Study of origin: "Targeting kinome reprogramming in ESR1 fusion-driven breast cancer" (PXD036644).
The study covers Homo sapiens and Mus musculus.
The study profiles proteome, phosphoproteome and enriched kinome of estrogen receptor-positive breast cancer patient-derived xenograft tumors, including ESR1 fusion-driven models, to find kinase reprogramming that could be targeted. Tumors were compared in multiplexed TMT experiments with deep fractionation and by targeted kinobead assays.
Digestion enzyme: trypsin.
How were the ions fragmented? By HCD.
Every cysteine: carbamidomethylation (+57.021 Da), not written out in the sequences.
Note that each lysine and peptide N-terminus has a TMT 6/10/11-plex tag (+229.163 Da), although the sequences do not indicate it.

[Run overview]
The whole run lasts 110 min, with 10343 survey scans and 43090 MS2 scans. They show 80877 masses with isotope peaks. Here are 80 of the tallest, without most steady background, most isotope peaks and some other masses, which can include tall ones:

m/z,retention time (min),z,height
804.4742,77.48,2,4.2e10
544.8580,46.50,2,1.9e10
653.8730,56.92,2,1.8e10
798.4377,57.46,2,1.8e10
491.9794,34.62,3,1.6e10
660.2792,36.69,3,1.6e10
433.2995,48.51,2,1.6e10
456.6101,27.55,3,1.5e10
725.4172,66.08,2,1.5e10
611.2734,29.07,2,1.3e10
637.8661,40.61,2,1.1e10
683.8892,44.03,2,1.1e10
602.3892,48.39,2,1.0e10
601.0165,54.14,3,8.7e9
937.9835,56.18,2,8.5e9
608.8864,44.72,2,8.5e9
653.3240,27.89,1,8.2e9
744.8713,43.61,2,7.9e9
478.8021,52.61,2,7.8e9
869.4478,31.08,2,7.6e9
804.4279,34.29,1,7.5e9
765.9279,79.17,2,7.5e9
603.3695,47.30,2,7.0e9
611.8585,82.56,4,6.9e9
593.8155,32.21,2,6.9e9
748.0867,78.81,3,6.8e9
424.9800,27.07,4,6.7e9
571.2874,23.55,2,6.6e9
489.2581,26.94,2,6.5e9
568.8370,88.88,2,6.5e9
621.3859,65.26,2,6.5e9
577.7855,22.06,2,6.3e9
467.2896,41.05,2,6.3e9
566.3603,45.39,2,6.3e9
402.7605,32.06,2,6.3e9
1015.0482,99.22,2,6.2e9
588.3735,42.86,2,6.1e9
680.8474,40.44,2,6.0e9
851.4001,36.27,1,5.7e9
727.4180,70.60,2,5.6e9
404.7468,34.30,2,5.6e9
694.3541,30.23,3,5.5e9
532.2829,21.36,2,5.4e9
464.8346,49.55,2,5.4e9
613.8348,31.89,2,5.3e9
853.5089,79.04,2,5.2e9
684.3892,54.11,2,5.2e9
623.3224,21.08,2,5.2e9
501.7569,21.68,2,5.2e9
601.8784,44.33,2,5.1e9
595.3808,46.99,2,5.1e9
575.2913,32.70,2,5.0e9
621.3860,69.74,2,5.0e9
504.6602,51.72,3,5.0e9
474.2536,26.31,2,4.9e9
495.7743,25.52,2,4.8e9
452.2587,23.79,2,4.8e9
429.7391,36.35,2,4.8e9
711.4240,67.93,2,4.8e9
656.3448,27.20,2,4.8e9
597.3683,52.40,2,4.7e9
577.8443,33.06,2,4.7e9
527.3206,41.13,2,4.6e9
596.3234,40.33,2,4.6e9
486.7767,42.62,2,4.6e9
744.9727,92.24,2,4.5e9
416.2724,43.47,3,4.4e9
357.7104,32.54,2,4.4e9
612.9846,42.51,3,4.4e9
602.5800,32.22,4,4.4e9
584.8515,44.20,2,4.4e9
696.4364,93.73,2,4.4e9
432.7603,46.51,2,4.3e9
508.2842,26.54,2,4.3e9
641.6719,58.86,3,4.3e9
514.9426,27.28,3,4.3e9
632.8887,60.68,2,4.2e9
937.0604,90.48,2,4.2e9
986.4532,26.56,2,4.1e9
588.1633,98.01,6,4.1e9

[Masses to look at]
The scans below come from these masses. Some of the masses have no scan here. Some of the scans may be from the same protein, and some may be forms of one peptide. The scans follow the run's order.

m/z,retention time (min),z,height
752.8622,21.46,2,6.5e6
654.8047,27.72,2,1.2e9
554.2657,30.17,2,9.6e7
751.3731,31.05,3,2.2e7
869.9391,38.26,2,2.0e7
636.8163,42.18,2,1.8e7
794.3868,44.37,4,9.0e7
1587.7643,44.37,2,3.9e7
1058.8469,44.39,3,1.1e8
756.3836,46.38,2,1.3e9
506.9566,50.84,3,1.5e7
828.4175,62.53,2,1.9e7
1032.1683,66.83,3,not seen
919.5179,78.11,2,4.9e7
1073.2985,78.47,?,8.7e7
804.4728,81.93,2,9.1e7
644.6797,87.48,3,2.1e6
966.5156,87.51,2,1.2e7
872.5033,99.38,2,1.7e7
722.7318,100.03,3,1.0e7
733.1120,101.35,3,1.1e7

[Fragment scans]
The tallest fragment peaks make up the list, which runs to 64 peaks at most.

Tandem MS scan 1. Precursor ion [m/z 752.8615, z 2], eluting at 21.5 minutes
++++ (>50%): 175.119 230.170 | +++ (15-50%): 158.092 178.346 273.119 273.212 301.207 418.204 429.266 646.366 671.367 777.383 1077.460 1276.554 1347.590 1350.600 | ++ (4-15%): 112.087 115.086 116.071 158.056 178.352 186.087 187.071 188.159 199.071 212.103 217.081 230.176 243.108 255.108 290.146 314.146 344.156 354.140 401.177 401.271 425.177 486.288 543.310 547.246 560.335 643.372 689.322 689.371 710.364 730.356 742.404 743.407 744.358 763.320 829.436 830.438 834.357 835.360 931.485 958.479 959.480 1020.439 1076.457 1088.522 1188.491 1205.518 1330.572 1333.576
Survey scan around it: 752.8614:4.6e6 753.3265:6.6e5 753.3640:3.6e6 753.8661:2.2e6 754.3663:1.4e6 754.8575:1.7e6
Annotated peaks: 175.12: y1, 290.15: y2, 418.20: y4, 547.25: y5, 763.32: y7, 834.36: y8, 1076.46: y11, 301.21: b1, 429.27: b2, 486.29: b3, 543.31: b4, 671.37: b5, 742.40: b6, 829.44: b7, 958.48: b8, 158.09: y1-NH3, 273.12: y2-NH3, 344.16: y3-NH3, 401.18: y4-NH3, 273.21: a1, 401.27: a2, 643.37: a5, 186.09: int QG, 187.07: int EG, 199.07: int SE-H2O, 217.08: int SE, 243.11: int QGG, 314.15: int GGQA, 112.09: Imm-R-NH3, 230.17: tag ion
Match: AQGGQASEEGADR
P(correct): 99%

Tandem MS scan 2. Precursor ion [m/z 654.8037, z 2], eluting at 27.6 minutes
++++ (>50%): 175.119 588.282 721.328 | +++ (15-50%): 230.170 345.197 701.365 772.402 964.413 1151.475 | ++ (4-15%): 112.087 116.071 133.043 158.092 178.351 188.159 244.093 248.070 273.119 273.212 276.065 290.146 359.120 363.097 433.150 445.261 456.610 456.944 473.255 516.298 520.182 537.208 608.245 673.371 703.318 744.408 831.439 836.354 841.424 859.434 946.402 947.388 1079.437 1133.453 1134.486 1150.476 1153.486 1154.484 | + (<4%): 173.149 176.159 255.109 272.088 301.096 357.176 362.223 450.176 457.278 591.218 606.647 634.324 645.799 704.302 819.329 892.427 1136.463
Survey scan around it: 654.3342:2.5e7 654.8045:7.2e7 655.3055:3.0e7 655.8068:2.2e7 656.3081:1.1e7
Annotated peaks: 175.12: y1, 290.15: y2, 450.18: y3, 537.21: y4, 608.25: y5, 721.33: y6, 836.35: y7, 964.41: y8, 345.20: b1, 473.26: b2, 588.28: b3, 701.37: b4, 772.40: b5, 859.43: b6, 1134.49: b8, 158.09: y1-NH3, 273.12: y2-NH3, 433.15: y3-NH3, 520.18: y4-NH3, 591.22: y5-NH3, 703.32: y6-H2O, 704.30: y6-NH3, 819.33: y7-NH3, 946.40: y8-H2O, 947.39: y8-NH3, 841.42: b6-H2O, 445.26: a2, 673.37: a4, 744.41: a5, 831.44: a6, 645.80: precursor-H2O^2, 244.09: int QD, 248.07: int SC, 276.07: int CD, 357.18: int QDL, 363.10: int SCD, 112.09: Imm-R-NH3, 133.04: Imm-C(cam), 230.17: tag ion
Match: DQDLASCDR
P(correct): 99%

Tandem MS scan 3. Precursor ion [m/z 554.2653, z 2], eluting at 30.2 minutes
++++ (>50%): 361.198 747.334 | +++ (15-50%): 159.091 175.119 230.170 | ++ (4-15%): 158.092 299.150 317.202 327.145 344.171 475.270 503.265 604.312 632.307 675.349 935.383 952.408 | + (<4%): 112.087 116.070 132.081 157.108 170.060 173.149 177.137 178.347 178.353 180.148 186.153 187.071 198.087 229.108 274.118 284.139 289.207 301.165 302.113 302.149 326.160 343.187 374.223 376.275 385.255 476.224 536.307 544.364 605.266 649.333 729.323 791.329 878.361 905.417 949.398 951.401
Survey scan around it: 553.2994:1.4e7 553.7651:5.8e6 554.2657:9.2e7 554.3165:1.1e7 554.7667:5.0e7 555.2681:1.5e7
Annotated peaks: 175.12: y1, 361.20: y2, 476.22: y3, 605.27: y4, 791.33: y6, 317.20: b1, 374.22: b2, 503.27: b3, 632.31: b4, 747.33: b5, 157.11: y1-H2O, 158.09: y1-NH3, 343.19: y2-H2O, 344.17: y2-NH3, 729.32: b5-H2O, 289.21: a1, 475.27: a3, 604.31: a4, 187.07: int GE, 274.12: int DW-CO, 302.11: int DW, 112.09: Imm-R-NH3, 159.09: Imm-W, 230.17: tag ion
Match: SGEEDWR
P(correct): 99%

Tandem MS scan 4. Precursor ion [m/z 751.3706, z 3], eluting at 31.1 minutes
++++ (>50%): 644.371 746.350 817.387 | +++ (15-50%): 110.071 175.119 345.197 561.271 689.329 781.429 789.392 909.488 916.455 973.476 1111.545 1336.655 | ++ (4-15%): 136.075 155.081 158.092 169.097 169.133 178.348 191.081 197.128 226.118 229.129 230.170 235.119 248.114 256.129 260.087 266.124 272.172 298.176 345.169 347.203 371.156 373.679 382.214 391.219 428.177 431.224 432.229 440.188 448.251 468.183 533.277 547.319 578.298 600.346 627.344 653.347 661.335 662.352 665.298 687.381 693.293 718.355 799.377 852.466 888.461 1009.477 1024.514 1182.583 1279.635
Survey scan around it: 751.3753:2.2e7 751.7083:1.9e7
Annotated peaks: 175.12: y1, 347.20: y3, 448.25: y4, 547.32: y5, 644.37: y6, 781.43: y7, 391.22: y7^2, 852.47: y8, 909.49: y9, 1024.51: y10, 1111.55: y11, 1182.58: y12, 1279.64: y13, 1336.66: y14, 345.20: b1, 432.23: b2, 561.27: b3, 689.33: b4, 746.35: b5, 817.39: b6, 916.46: b7, 973.48: b8, 158.09: y1-NH3, 229.13: y2-NH3, 431.22: y4-NH3, 627.34: y6-NH3, 382.21: y7-H2O^2, 799.38: b6-H2O, 533.28: a3, 661.34: a4, 718.36: a5, 789.39: a6, 888.46: a7, 155.08: int GP, 169.10: int PA, 169.13: int PV-CO, 197.13: int PV, 226.12: int GPA, 235.12: int HP, 256.13: int PAS, 260.09: int SDG, 266.12: int GAH, 298.18: int PVT, 371.16: int PASD, 428.18: int PASDG, 110.07: Imm-H, 230.17: tag ion
Match: DSEQGAVGPASDGAHPVTTAR
P(correct): 99%

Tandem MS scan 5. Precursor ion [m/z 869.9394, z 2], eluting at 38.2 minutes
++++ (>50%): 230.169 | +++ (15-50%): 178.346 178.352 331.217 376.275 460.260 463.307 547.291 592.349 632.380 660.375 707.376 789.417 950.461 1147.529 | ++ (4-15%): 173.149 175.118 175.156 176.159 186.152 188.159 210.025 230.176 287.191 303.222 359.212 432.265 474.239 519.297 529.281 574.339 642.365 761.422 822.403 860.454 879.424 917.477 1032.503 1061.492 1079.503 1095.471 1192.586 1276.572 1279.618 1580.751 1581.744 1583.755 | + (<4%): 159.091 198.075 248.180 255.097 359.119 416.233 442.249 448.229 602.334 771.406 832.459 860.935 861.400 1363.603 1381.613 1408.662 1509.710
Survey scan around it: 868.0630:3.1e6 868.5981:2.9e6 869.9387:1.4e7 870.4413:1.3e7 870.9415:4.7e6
Annotated peaks: 376.28: y1, 463.31: y2, 592.35: y3, 707.38: y4, 822.40: y5, 879.42: y6, 950.46: y7, 1079.50: y8, 1192.59: y9, 1279.62: y10, 1408.66: y11, 331.22: b1, 460.26: b2, 547.29: b3, 660.38: b4, 789.42: b5, 860.45: b6, 917.48: b7, 1032.50: b8, 1147.53: b9, 1276.57: b10, 1363.60: b11, 574.34: y3-H2O, 1061.49: y8-H2O, 442.25: b2-H2O, 529.28: b3-H2O, 642.37: b4-H2O, 771.41: b5-H2O, 303.22: a1, 432.27: a2, 519.30: a3, 632.38: a4, 761.42: a5, 832.46: a6, 860.94: precursor-H2O^2, 359.12: int AGDD, 230.17: tag ion
Match: TESLEAGDDESK
P(correct): 99%

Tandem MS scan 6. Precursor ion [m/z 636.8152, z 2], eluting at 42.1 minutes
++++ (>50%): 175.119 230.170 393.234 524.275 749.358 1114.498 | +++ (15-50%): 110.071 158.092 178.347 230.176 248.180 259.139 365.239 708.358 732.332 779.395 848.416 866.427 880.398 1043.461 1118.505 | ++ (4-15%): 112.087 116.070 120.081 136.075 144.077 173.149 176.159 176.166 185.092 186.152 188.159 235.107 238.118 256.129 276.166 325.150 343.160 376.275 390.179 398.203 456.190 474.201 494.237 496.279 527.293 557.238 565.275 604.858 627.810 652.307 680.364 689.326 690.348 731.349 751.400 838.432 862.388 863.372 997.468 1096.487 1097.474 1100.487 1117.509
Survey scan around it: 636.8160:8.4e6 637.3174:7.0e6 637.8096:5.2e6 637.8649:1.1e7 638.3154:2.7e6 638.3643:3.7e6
Annotated peaks: 175.12: y1, 276.17: y2, 494.24: y4, 565.28: y5, 652.31: y6, 749.36: y7, 880.40: y8, 393.23: b1, 524.28: b2, 708.36: b4, 779.40: b5, 866.43: b6, 997.47: b7, 158.09: y1-NH3, 259.14: y2-NH3, 390.18: y3-NH3, 731.35: y7-H2O, 732.33: y7-NH3, 862.39: y8-H2O, 863.37: y8-NH3, 690.35: b4-H2O, 848.42: b6-H2O, 365.24: a1, 496.28: a2, 680.36: a4, 751.40: a5, 838.43: a6, 627.81: precursor-H2O^2, 185.09: int PS, 238.12: int PSA-H2O, 256.13: int PSA, 343.16: int PSAS, 474.20: int PSASM, 112.09: Imm-R-NH3, 136.08: Imm-Y, 230.17: tag ion
Match: YMPSASMTR
P(correct): 99%

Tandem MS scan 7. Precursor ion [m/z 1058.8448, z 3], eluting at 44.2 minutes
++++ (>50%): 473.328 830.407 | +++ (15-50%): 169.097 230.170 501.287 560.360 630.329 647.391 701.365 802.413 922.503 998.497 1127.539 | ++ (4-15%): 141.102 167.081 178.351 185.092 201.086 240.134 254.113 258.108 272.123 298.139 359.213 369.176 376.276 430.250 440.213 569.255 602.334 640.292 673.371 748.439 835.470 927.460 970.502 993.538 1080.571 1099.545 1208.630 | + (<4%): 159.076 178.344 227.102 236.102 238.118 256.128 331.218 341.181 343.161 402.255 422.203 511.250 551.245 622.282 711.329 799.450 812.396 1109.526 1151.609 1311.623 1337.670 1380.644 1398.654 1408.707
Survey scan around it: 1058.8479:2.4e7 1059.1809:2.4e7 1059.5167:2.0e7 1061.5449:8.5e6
Annotated peaks: 376.28: y1, 473.33: y2, 560.36: y3, 647.39: y4, 748.44: y5, 835.47: y6, 922.50: y7, 993.54: y8, 1080.57: y9, 1151.61: y10, 1208.63: y11, 1337.67: y12, 1408.71: y13, 359.21: b1, 430.25: b2, 501.29: b3, 630.33: b4, 701.37: b5, 830.41: b6, 927.46: b7, 998.50: b8, 1127.54: b9, 1311.62: b11, 1398.65: b12, 812.40: b6-H2O, 1109.53: b9-H2O, 1380.64: b12-H2O, 331.22: a1, 402.26: a2, 602.33: a4, 673.37: a5, 802.41: a6, 970.50: a8, 1099.55: a9, 141.10: int PA-CO, 159.08: int AS, 167.08: int PS-H2O, 169.10: int PA, 185.09: int PS, 201.09: int AE, 227.10: int EP, 238.12: int SPA-H2O, 240.13: int PAA, 254.11: int AAE-H2O, 256.13: int SPA, 258.11: int AEG, 272.12: int AAE, 298.14: int AEP, 343.16: int AAEA, 369.18: int AEPA, 440.21: int PSSPA, 511.25: int PSSPAA, 569.26: int PAEPSS, 230.17: tag ion
Match: EAAEAEPAEPSSPAAEAEGASASSTSSPK
P(correct): 99%

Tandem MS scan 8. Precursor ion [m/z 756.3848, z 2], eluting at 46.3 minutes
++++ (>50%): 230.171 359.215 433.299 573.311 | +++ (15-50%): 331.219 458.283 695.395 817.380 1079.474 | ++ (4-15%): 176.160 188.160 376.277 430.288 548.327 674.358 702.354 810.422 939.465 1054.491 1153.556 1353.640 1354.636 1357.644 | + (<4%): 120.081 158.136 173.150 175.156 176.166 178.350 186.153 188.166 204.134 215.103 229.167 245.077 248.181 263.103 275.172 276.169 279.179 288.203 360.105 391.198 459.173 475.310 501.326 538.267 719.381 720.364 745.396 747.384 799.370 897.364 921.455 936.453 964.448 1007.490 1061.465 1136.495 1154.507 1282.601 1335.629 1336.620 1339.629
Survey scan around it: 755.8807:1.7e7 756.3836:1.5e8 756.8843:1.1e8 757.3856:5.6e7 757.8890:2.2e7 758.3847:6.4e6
Annotated peaks: 376.28: y1, 433.30: y2, 548.33: y3, 695.40: y4, 810.42: y5, 939.47: y6, 1054.49: y7, 1153.56: y8, 359.22: b1, 458.28: b2, 573.31: b3, 702.35: b4, 817.38: b5, 964.45: b6, 1079.47: b7, 1136.50: b8, 921.46: y6-H2O, 799.37: b5-H2O, 1061.47: b7-H2O, 331.22: a1, 430.29: a2, 674.36: a4, 936.45: a6, 747.38: precursor-H2O^2, 215.10: int VD, 245.08: int DE, 263.10: int DF, 360.11: int DED, 459.17: int VDED, 120.08: Imm-F, 230.17: tag ion
Match: EVDEDFDGK
P(correct): 99%

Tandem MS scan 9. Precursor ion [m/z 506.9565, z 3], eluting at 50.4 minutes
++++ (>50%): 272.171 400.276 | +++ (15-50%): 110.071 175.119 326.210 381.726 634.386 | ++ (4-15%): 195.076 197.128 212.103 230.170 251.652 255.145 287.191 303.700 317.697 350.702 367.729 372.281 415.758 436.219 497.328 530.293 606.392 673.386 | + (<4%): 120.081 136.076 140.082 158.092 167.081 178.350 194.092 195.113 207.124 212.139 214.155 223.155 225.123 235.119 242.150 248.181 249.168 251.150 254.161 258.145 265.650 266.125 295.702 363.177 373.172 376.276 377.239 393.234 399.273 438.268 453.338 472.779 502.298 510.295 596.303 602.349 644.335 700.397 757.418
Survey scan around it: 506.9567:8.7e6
Annotated peaks: 175.12: y1, 272.17: y2, 644.34: y6, 757.42: y7, 287.19: b1, 400.28: b2, 497.33: b3, 634.39: b4, 317.70: b4^2, 381.73: b5^2, 438.27: b6^2, 510.30: b8^2, 158.09: y1-NH3, 254.16: y2-H2O, 255.15: y2-NH3, 472.78: b7-H2O^2, 372.28: a2, 606.39: a4, 207.12: int PH-CO, 214.16: int QL-CO, 235.12: int PH, 242.15: int QL, 258.15: int LSG, 266.13: int HQ, 363.18: int PHQ, 373.17: int SGLD, 110.07: Imm-H, 230.17: tag ion
Match: GLPHQLSGLDPR
P(correct): 99%

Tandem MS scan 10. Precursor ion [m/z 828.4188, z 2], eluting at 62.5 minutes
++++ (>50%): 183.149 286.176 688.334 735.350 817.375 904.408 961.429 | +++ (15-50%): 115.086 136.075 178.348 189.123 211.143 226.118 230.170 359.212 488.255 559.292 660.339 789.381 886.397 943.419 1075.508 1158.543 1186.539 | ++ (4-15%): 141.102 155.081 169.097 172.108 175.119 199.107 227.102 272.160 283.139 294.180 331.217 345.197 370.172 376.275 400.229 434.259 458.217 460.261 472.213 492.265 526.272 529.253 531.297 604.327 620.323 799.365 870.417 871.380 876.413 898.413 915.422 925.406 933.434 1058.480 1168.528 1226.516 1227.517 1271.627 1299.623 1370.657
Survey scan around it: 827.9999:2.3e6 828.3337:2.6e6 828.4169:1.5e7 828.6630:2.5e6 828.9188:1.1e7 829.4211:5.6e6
Annotated peaks: 189.12: y2, 286.18: y3, 359.21: b1, 488.26: b2, 559.29: b3, 688.33: b4, 817.38: b5, 904.41: b6, 961.43: b7, 1058.48: b8, 1186.54: b9, 1299.62: b10, 1370.66: b11, 799.37: b5-H2O, 886.40: b6-H2O, 943.42: b7-H2O, 1168.53: b9-H2O, 331.22: a1, 460.26: a2, 531.30: a3, 660.34: a4, 789.38: a5, 876.41: a6, 933.43: a7, 1158.54: a9, 1271.63: a10, 141.10: int AP-CO, 155.08: int GP, 169.10: int AP, 183.15: int PL-CO, 211.14: int PL, 226.12: int PQ, 283.14: int GPQ, 370.17: int SGPQ, 230.17: tag ion
Match: EEAEESGPQLAPLG
P(correct): 99%

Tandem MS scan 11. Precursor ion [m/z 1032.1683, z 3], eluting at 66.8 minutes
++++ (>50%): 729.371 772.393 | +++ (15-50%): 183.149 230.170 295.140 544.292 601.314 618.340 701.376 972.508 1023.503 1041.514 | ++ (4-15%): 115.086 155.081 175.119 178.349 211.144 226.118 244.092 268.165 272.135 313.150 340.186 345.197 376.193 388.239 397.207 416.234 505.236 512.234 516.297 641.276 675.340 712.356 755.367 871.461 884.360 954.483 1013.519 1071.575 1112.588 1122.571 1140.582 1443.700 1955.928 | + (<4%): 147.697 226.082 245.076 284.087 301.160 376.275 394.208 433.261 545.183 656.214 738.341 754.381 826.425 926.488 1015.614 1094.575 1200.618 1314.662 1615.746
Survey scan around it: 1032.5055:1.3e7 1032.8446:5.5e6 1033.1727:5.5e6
Annotated peaks: 175.12: y1, 376.19: y3, 505.24: y4, 675.34: y6, 772.39: y7, 871.46: y8, 972.51: y9, 1071.58: y10, 1200.62: y11, 1314.66: y12, 1443.70: y13, 1615.75: y15, 345.20: b1, 416.23: b2, 544.29: b3, 601.31: b4, 729.37: b5, 826.43: b6, 954.48: b7, 1041.51: b8, 1140.58: b9, 272.14: y2-NH3, 754.38: y7-H2O, 755.37: y7-NH3, 1023.50: b8-H2O, 1122.57: b9-H2O, 388.24: a2, 516.30: a3, 701.38: a5, 926.49: a7, 1013.52: a8, 1112.59: a9, 155.08: int PG, 183.15: int PI-CO, 211.14: int PI, 226.08: int EN-H2O, 226.12: int QP, 244.09: int EN, 245.08: int DE, 268.17: int PGL, 295.14: int PQS-H2O, 313.15: int PQS, 340.19: int PIE, 397.21: int PIEG, 512.23: int PIEGD, 641.28: int PIEGDE, 230.17: tag ion
Match: DAQGQPQSVPIEGDENEVTVPGLESNR
P(correct): 90%

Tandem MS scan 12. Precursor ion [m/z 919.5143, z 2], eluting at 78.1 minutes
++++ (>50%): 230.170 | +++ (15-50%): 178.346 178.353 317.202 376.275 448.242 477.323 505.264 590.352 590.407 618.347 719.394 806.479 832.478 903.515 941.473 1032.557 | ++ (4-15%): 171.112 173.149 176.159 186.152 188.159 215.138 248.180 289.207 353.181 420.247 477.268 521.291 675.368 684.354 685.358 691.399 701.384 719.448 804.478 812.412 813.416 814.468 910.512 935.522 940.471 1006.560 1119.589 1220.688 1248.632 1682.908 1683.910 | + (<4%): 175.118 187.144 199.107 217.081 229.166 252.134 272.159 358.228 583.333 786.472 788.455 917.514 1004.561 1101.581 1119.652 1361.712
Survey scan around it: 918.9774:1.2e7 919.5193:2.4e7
Annotated peaks: 376.28: y1, 477.32: y2, 590.41: y3, 719.45: y4, 806.48: y5, 935.52: y6, 1006.56: y7, 1119.65: y8, 1220.69: y9, 317.20: b1, 448.24: b2, 505.26: b3, 618.35: b4, 719.39: b5, 832.48: b6, 903.52: b7, 1032.56: b8, 1119.59: b9, 1248.63: b10, 1361.71: b11, 917.51: y6-H2O, 701.38: b5-H2O, 814.47: b6-H2O, 1101.58: b9-H2O, 289.21: a1, 420.25: a2, 477.27: a3, 590.35: a4, 691.40: a5, 804.48: a6, 1004.56: a8, 910.51: precursor-H2O^2, 171.11: int GL, 187.14: int LT-CO, 215.14: int LT, 217.08: int ES, 272.16: int GLT, 230.17: tag ion
Match: SMGLTLAESELTK
P(correct): 90%

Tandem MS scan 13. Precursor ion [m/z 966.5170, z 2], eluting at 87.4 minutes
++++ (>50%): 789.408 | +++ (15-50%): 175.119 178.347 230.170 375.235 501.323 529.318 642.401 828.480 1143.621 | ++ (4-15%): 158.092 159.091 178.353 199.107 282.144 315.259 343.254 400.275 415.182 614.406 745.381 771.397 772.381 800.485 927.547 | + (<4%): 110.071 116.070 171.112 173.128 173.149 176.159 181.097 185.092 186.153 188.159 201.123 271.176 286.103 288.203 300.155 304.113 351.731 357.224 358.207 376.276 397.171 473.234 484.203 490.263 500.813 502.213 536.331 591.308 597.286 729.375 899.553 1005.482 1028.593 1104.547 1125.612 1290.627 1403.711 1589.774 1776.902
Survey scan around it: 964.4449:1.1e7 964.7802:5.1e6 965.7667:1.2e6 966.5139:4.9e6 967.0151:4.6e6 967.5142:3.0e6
Annotated peaks: 175.12: y1, 288.20: y2, 375.24: y3, 490.26: y4, 591.31: y5, 789.41: y7, 1005.48: y9, 1104.55: y10, 1290.63: y11, 1403.71: y12, 1589.77: y14, 343.25: b1, 400.28: b2, 529.32: b3, 642.40: b4, 828.48: b5, 927.55: b6, 1028.59: b7, 1143.62: b8, 158.09: y1-NH3, 271.18: y2-NH3, 357.22: y3-H2O, 358.21: y3-NH3, 473.23: y4-NH3, 771.40: y7-H2O, 772.38: y7-NH3, 1125.61: b8-H2O, 315.26: a1, 501.32: a3, 614.41: a4, 800.49: a5, 899.55: a6, 171.11: int PT-CO, 173.13: int VT-CO, 181.10: int PT-H2O, 199.11: int PT, 201.12: int VT, 282.14: int GEL-H2O, 286.10: int TDS-H2O, 300.16: int GEL, 304.11: int TDS, 415.18: int TDPT, 502.21: int PTTDS, 159.09: Imm-W, 230.17: tag ion
Match: LGELWVTDPTTDSLR
P(correct): 99%

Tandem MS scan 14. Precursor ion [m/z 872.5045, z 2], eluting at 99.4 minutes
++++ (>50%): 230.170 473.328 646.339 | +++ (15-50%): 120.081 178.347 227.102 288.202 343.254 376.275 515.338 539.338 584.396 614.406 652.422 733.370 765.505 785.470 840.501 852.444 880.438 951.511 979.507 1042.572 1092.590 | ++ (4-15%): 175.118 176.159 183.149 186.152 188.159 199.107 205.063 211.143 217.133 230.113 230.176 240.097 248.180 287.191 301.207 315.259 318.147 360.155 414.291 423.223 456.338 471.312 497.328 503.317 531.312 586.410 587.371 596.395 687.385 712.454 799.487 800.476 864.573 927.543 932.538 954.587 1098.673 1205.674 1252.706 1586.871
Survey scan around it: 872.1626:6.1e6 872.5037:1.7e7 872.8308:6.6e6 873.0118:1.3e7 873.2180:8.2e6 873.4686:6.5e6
Annotated peaks: 376.28: y1, 539.34: y2, 652.42: y3, 765.51: y4, 864.57: y5, 1098.67: y7, 287.19: b1, 531.31: b3, 646.34: b4, 733.37: b5, 880.44: b6, 979.51: b7, 1092.59: b8, 1205.67: b9, 503.32: a3, 852.44: a6, 951.51: a7, 360.16: int PFD, 120.08: Imm-F, 230.17: tag ion
Match: GPFDSFVILYK
P(correct): 99%

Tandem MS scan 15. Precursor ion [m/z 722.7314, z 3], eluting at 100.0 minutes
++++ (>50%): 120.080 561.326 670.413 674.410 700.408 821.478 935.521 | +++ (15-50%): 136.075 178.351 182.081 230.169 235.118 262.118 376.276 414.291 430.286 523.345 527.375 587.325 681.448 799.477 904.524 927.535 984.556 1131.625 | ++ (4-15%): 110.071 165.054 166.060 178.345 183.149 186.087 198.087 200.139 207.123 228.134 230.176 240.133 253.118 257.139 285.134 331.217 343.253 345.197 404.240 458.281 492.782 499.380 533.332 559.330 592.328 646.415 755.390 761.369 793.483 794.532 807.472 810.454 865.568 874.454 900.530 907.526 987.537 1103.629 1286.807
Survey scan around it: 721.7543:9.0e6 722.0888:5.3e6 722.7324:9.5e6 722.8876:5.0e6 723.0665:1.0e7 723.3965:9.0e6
Annotated peaks: 376.28: y1, 523.35: y2, 670.41: y3, 807.47: y4, 404.24: y4^2, 904.52: y5, 345.20: b1, 458.28: b2, 587.33: b3, 700.41: b4, 799.48: b5, 927.54: b6, 984.56: b7, 1131.63: b8, 430.29: a2, 559.33: a3, 1103.63: a8, 186.09: int QG, 200.14: int VQ-CO, 207.12: int PH-CO, 228.13: int VQ, 235.12: int PH, 257.14: int HF-CO, 285.13: int HF, 110.07: Imm-H, 120.08: Imm-F, 230.17: tag ion
Match: DLELVQGFMPHFFK
P(correct): 99%

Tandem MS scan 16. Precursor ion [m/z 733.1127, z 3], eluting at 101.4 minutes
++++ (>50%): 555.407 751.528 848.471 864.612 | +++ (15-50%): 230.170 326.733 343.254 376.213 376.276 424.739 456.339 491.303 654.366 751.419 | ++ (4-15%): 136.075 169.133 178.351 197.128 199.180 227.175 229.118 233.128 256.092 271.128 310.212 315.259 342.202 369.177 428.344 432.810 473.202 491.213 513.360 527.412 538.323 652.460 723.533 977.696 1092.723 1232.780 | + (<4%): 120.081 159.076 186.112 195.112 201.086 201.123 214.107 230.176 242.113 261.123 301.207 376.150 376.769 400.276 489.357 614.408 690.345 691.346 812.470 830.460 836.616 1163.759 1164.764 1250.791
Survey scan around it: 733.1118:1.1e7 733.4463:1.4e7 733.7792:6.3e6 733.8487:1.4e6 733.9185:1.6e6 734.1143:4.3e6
Annotated peaks: 376.28: y1, 491.30: y2, 654.37: y3, 751.42: y4, 376.21: y4^2, 848.47: y5, 424.74: y5^2, 343.25: b1, 456.34: b2, 555.41: b3, 652.46: b4, 751.53: b5, 864.61: b6, 977.70: b7, 1092.72: b8, 1163.76: b9, 1250.79: b10, 830.46: y5-H2O, 1232.78: b10-H2O, 315.26: a1, 428.34: a2, 527.41: a3, 723.53: a5, 836.62: a6, 159.08: int AS, 169.13: int VP-CO, 195.11: int PP, 197.13: int VP, 199.18: int LL-CO, 201.12: int LD-CO, 227.18: int LL, 229.12: int LD, 233.13: int PY-CO, 261.12: int PY, 310.21: int IVP, 342.20: int LLD, 376.15: int PYD, 473.20: int PPYD, 538.32: int PVLLD, 136.08: Imm-Y, 230.17: tag ion, 1164.76: b9 13C
Match: LIVPVLLDASVPPYDK
P(correct): 99%

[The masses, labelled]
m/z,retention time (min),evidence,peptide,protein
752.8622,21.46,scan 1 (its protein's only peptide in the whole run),AQGGQASEEGADR,Lyar (rests on one peptide)
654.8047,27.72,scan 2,DQDLASCDR,LUC7L2
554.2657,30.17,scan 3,SGEEDWR,SVIL
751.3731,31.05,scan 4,DSEQGAVGPASDGAHPVTTAR,Tnxb
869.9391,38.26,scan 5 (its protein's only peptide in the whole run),TESLEAGDDESK,ZC3H13 (or a close relative) (rests on one peptide)
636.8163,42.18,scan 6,YMPSASMTR,NDRG1 (or a close relative)
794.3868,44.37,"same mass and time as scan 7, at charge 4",EAAEAEPAEPSSPAAEAEGASASSTSSPK,Marcks
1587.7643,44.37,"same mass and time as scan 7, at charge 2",EAAEAEPAEPSSPAAEAEGASASSTSSPK,Marcks
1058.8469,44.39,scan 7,EAAEAEPAEPSSPAAEAEGASASSTSSPK,Marcks
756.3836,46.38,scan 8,EVDEDFDGK,EFHD1
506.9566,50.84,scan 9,GLPHQLSGLDPR,TFAP2A
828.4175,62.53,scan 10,EEAEESGPQLAPLG,EFHD1
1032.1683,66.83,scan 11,DAQGQPQSVPIEGDENEVTVPGLESNR,Tnxb
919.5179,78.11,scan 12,SMGLTLAESELTK,ARHGEF12
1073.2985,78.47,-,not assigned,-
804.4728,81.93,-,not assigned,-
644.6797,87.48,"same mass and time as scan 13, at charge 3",LGELWVTDPTTDSLR,Tnxb
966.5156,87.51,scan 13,LGELWVTDPTTDSLR,Tnxb
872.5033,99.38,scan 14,GPFDSFVILYK,Tnxb
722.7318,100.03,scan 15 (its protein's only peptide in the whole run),DLELVQGFMPHFFK,Serpine1 (rests on one peptide)
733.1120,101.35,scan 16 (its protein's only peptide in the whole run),LIVPVLLDASVPPYDK,Stxbp2 (rests on one peptide)

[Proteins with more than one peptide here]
- Scans 4, 11, 13 and 14: 4 peptides of Tenascin XB (Tnxb, A0A5F8MPH8, Mus musculus). These scans cover residues 1042-1062, 1509-1546 and 2000-2014 of its 4356 residues.
- Scans 8 and 10: 2 peptides of EF-hand domain-containing protein D1 (EFHD1, Q9BUP0, Homo sapiens). These scans cover residues 17-30 and 137-145 of its 239 residues.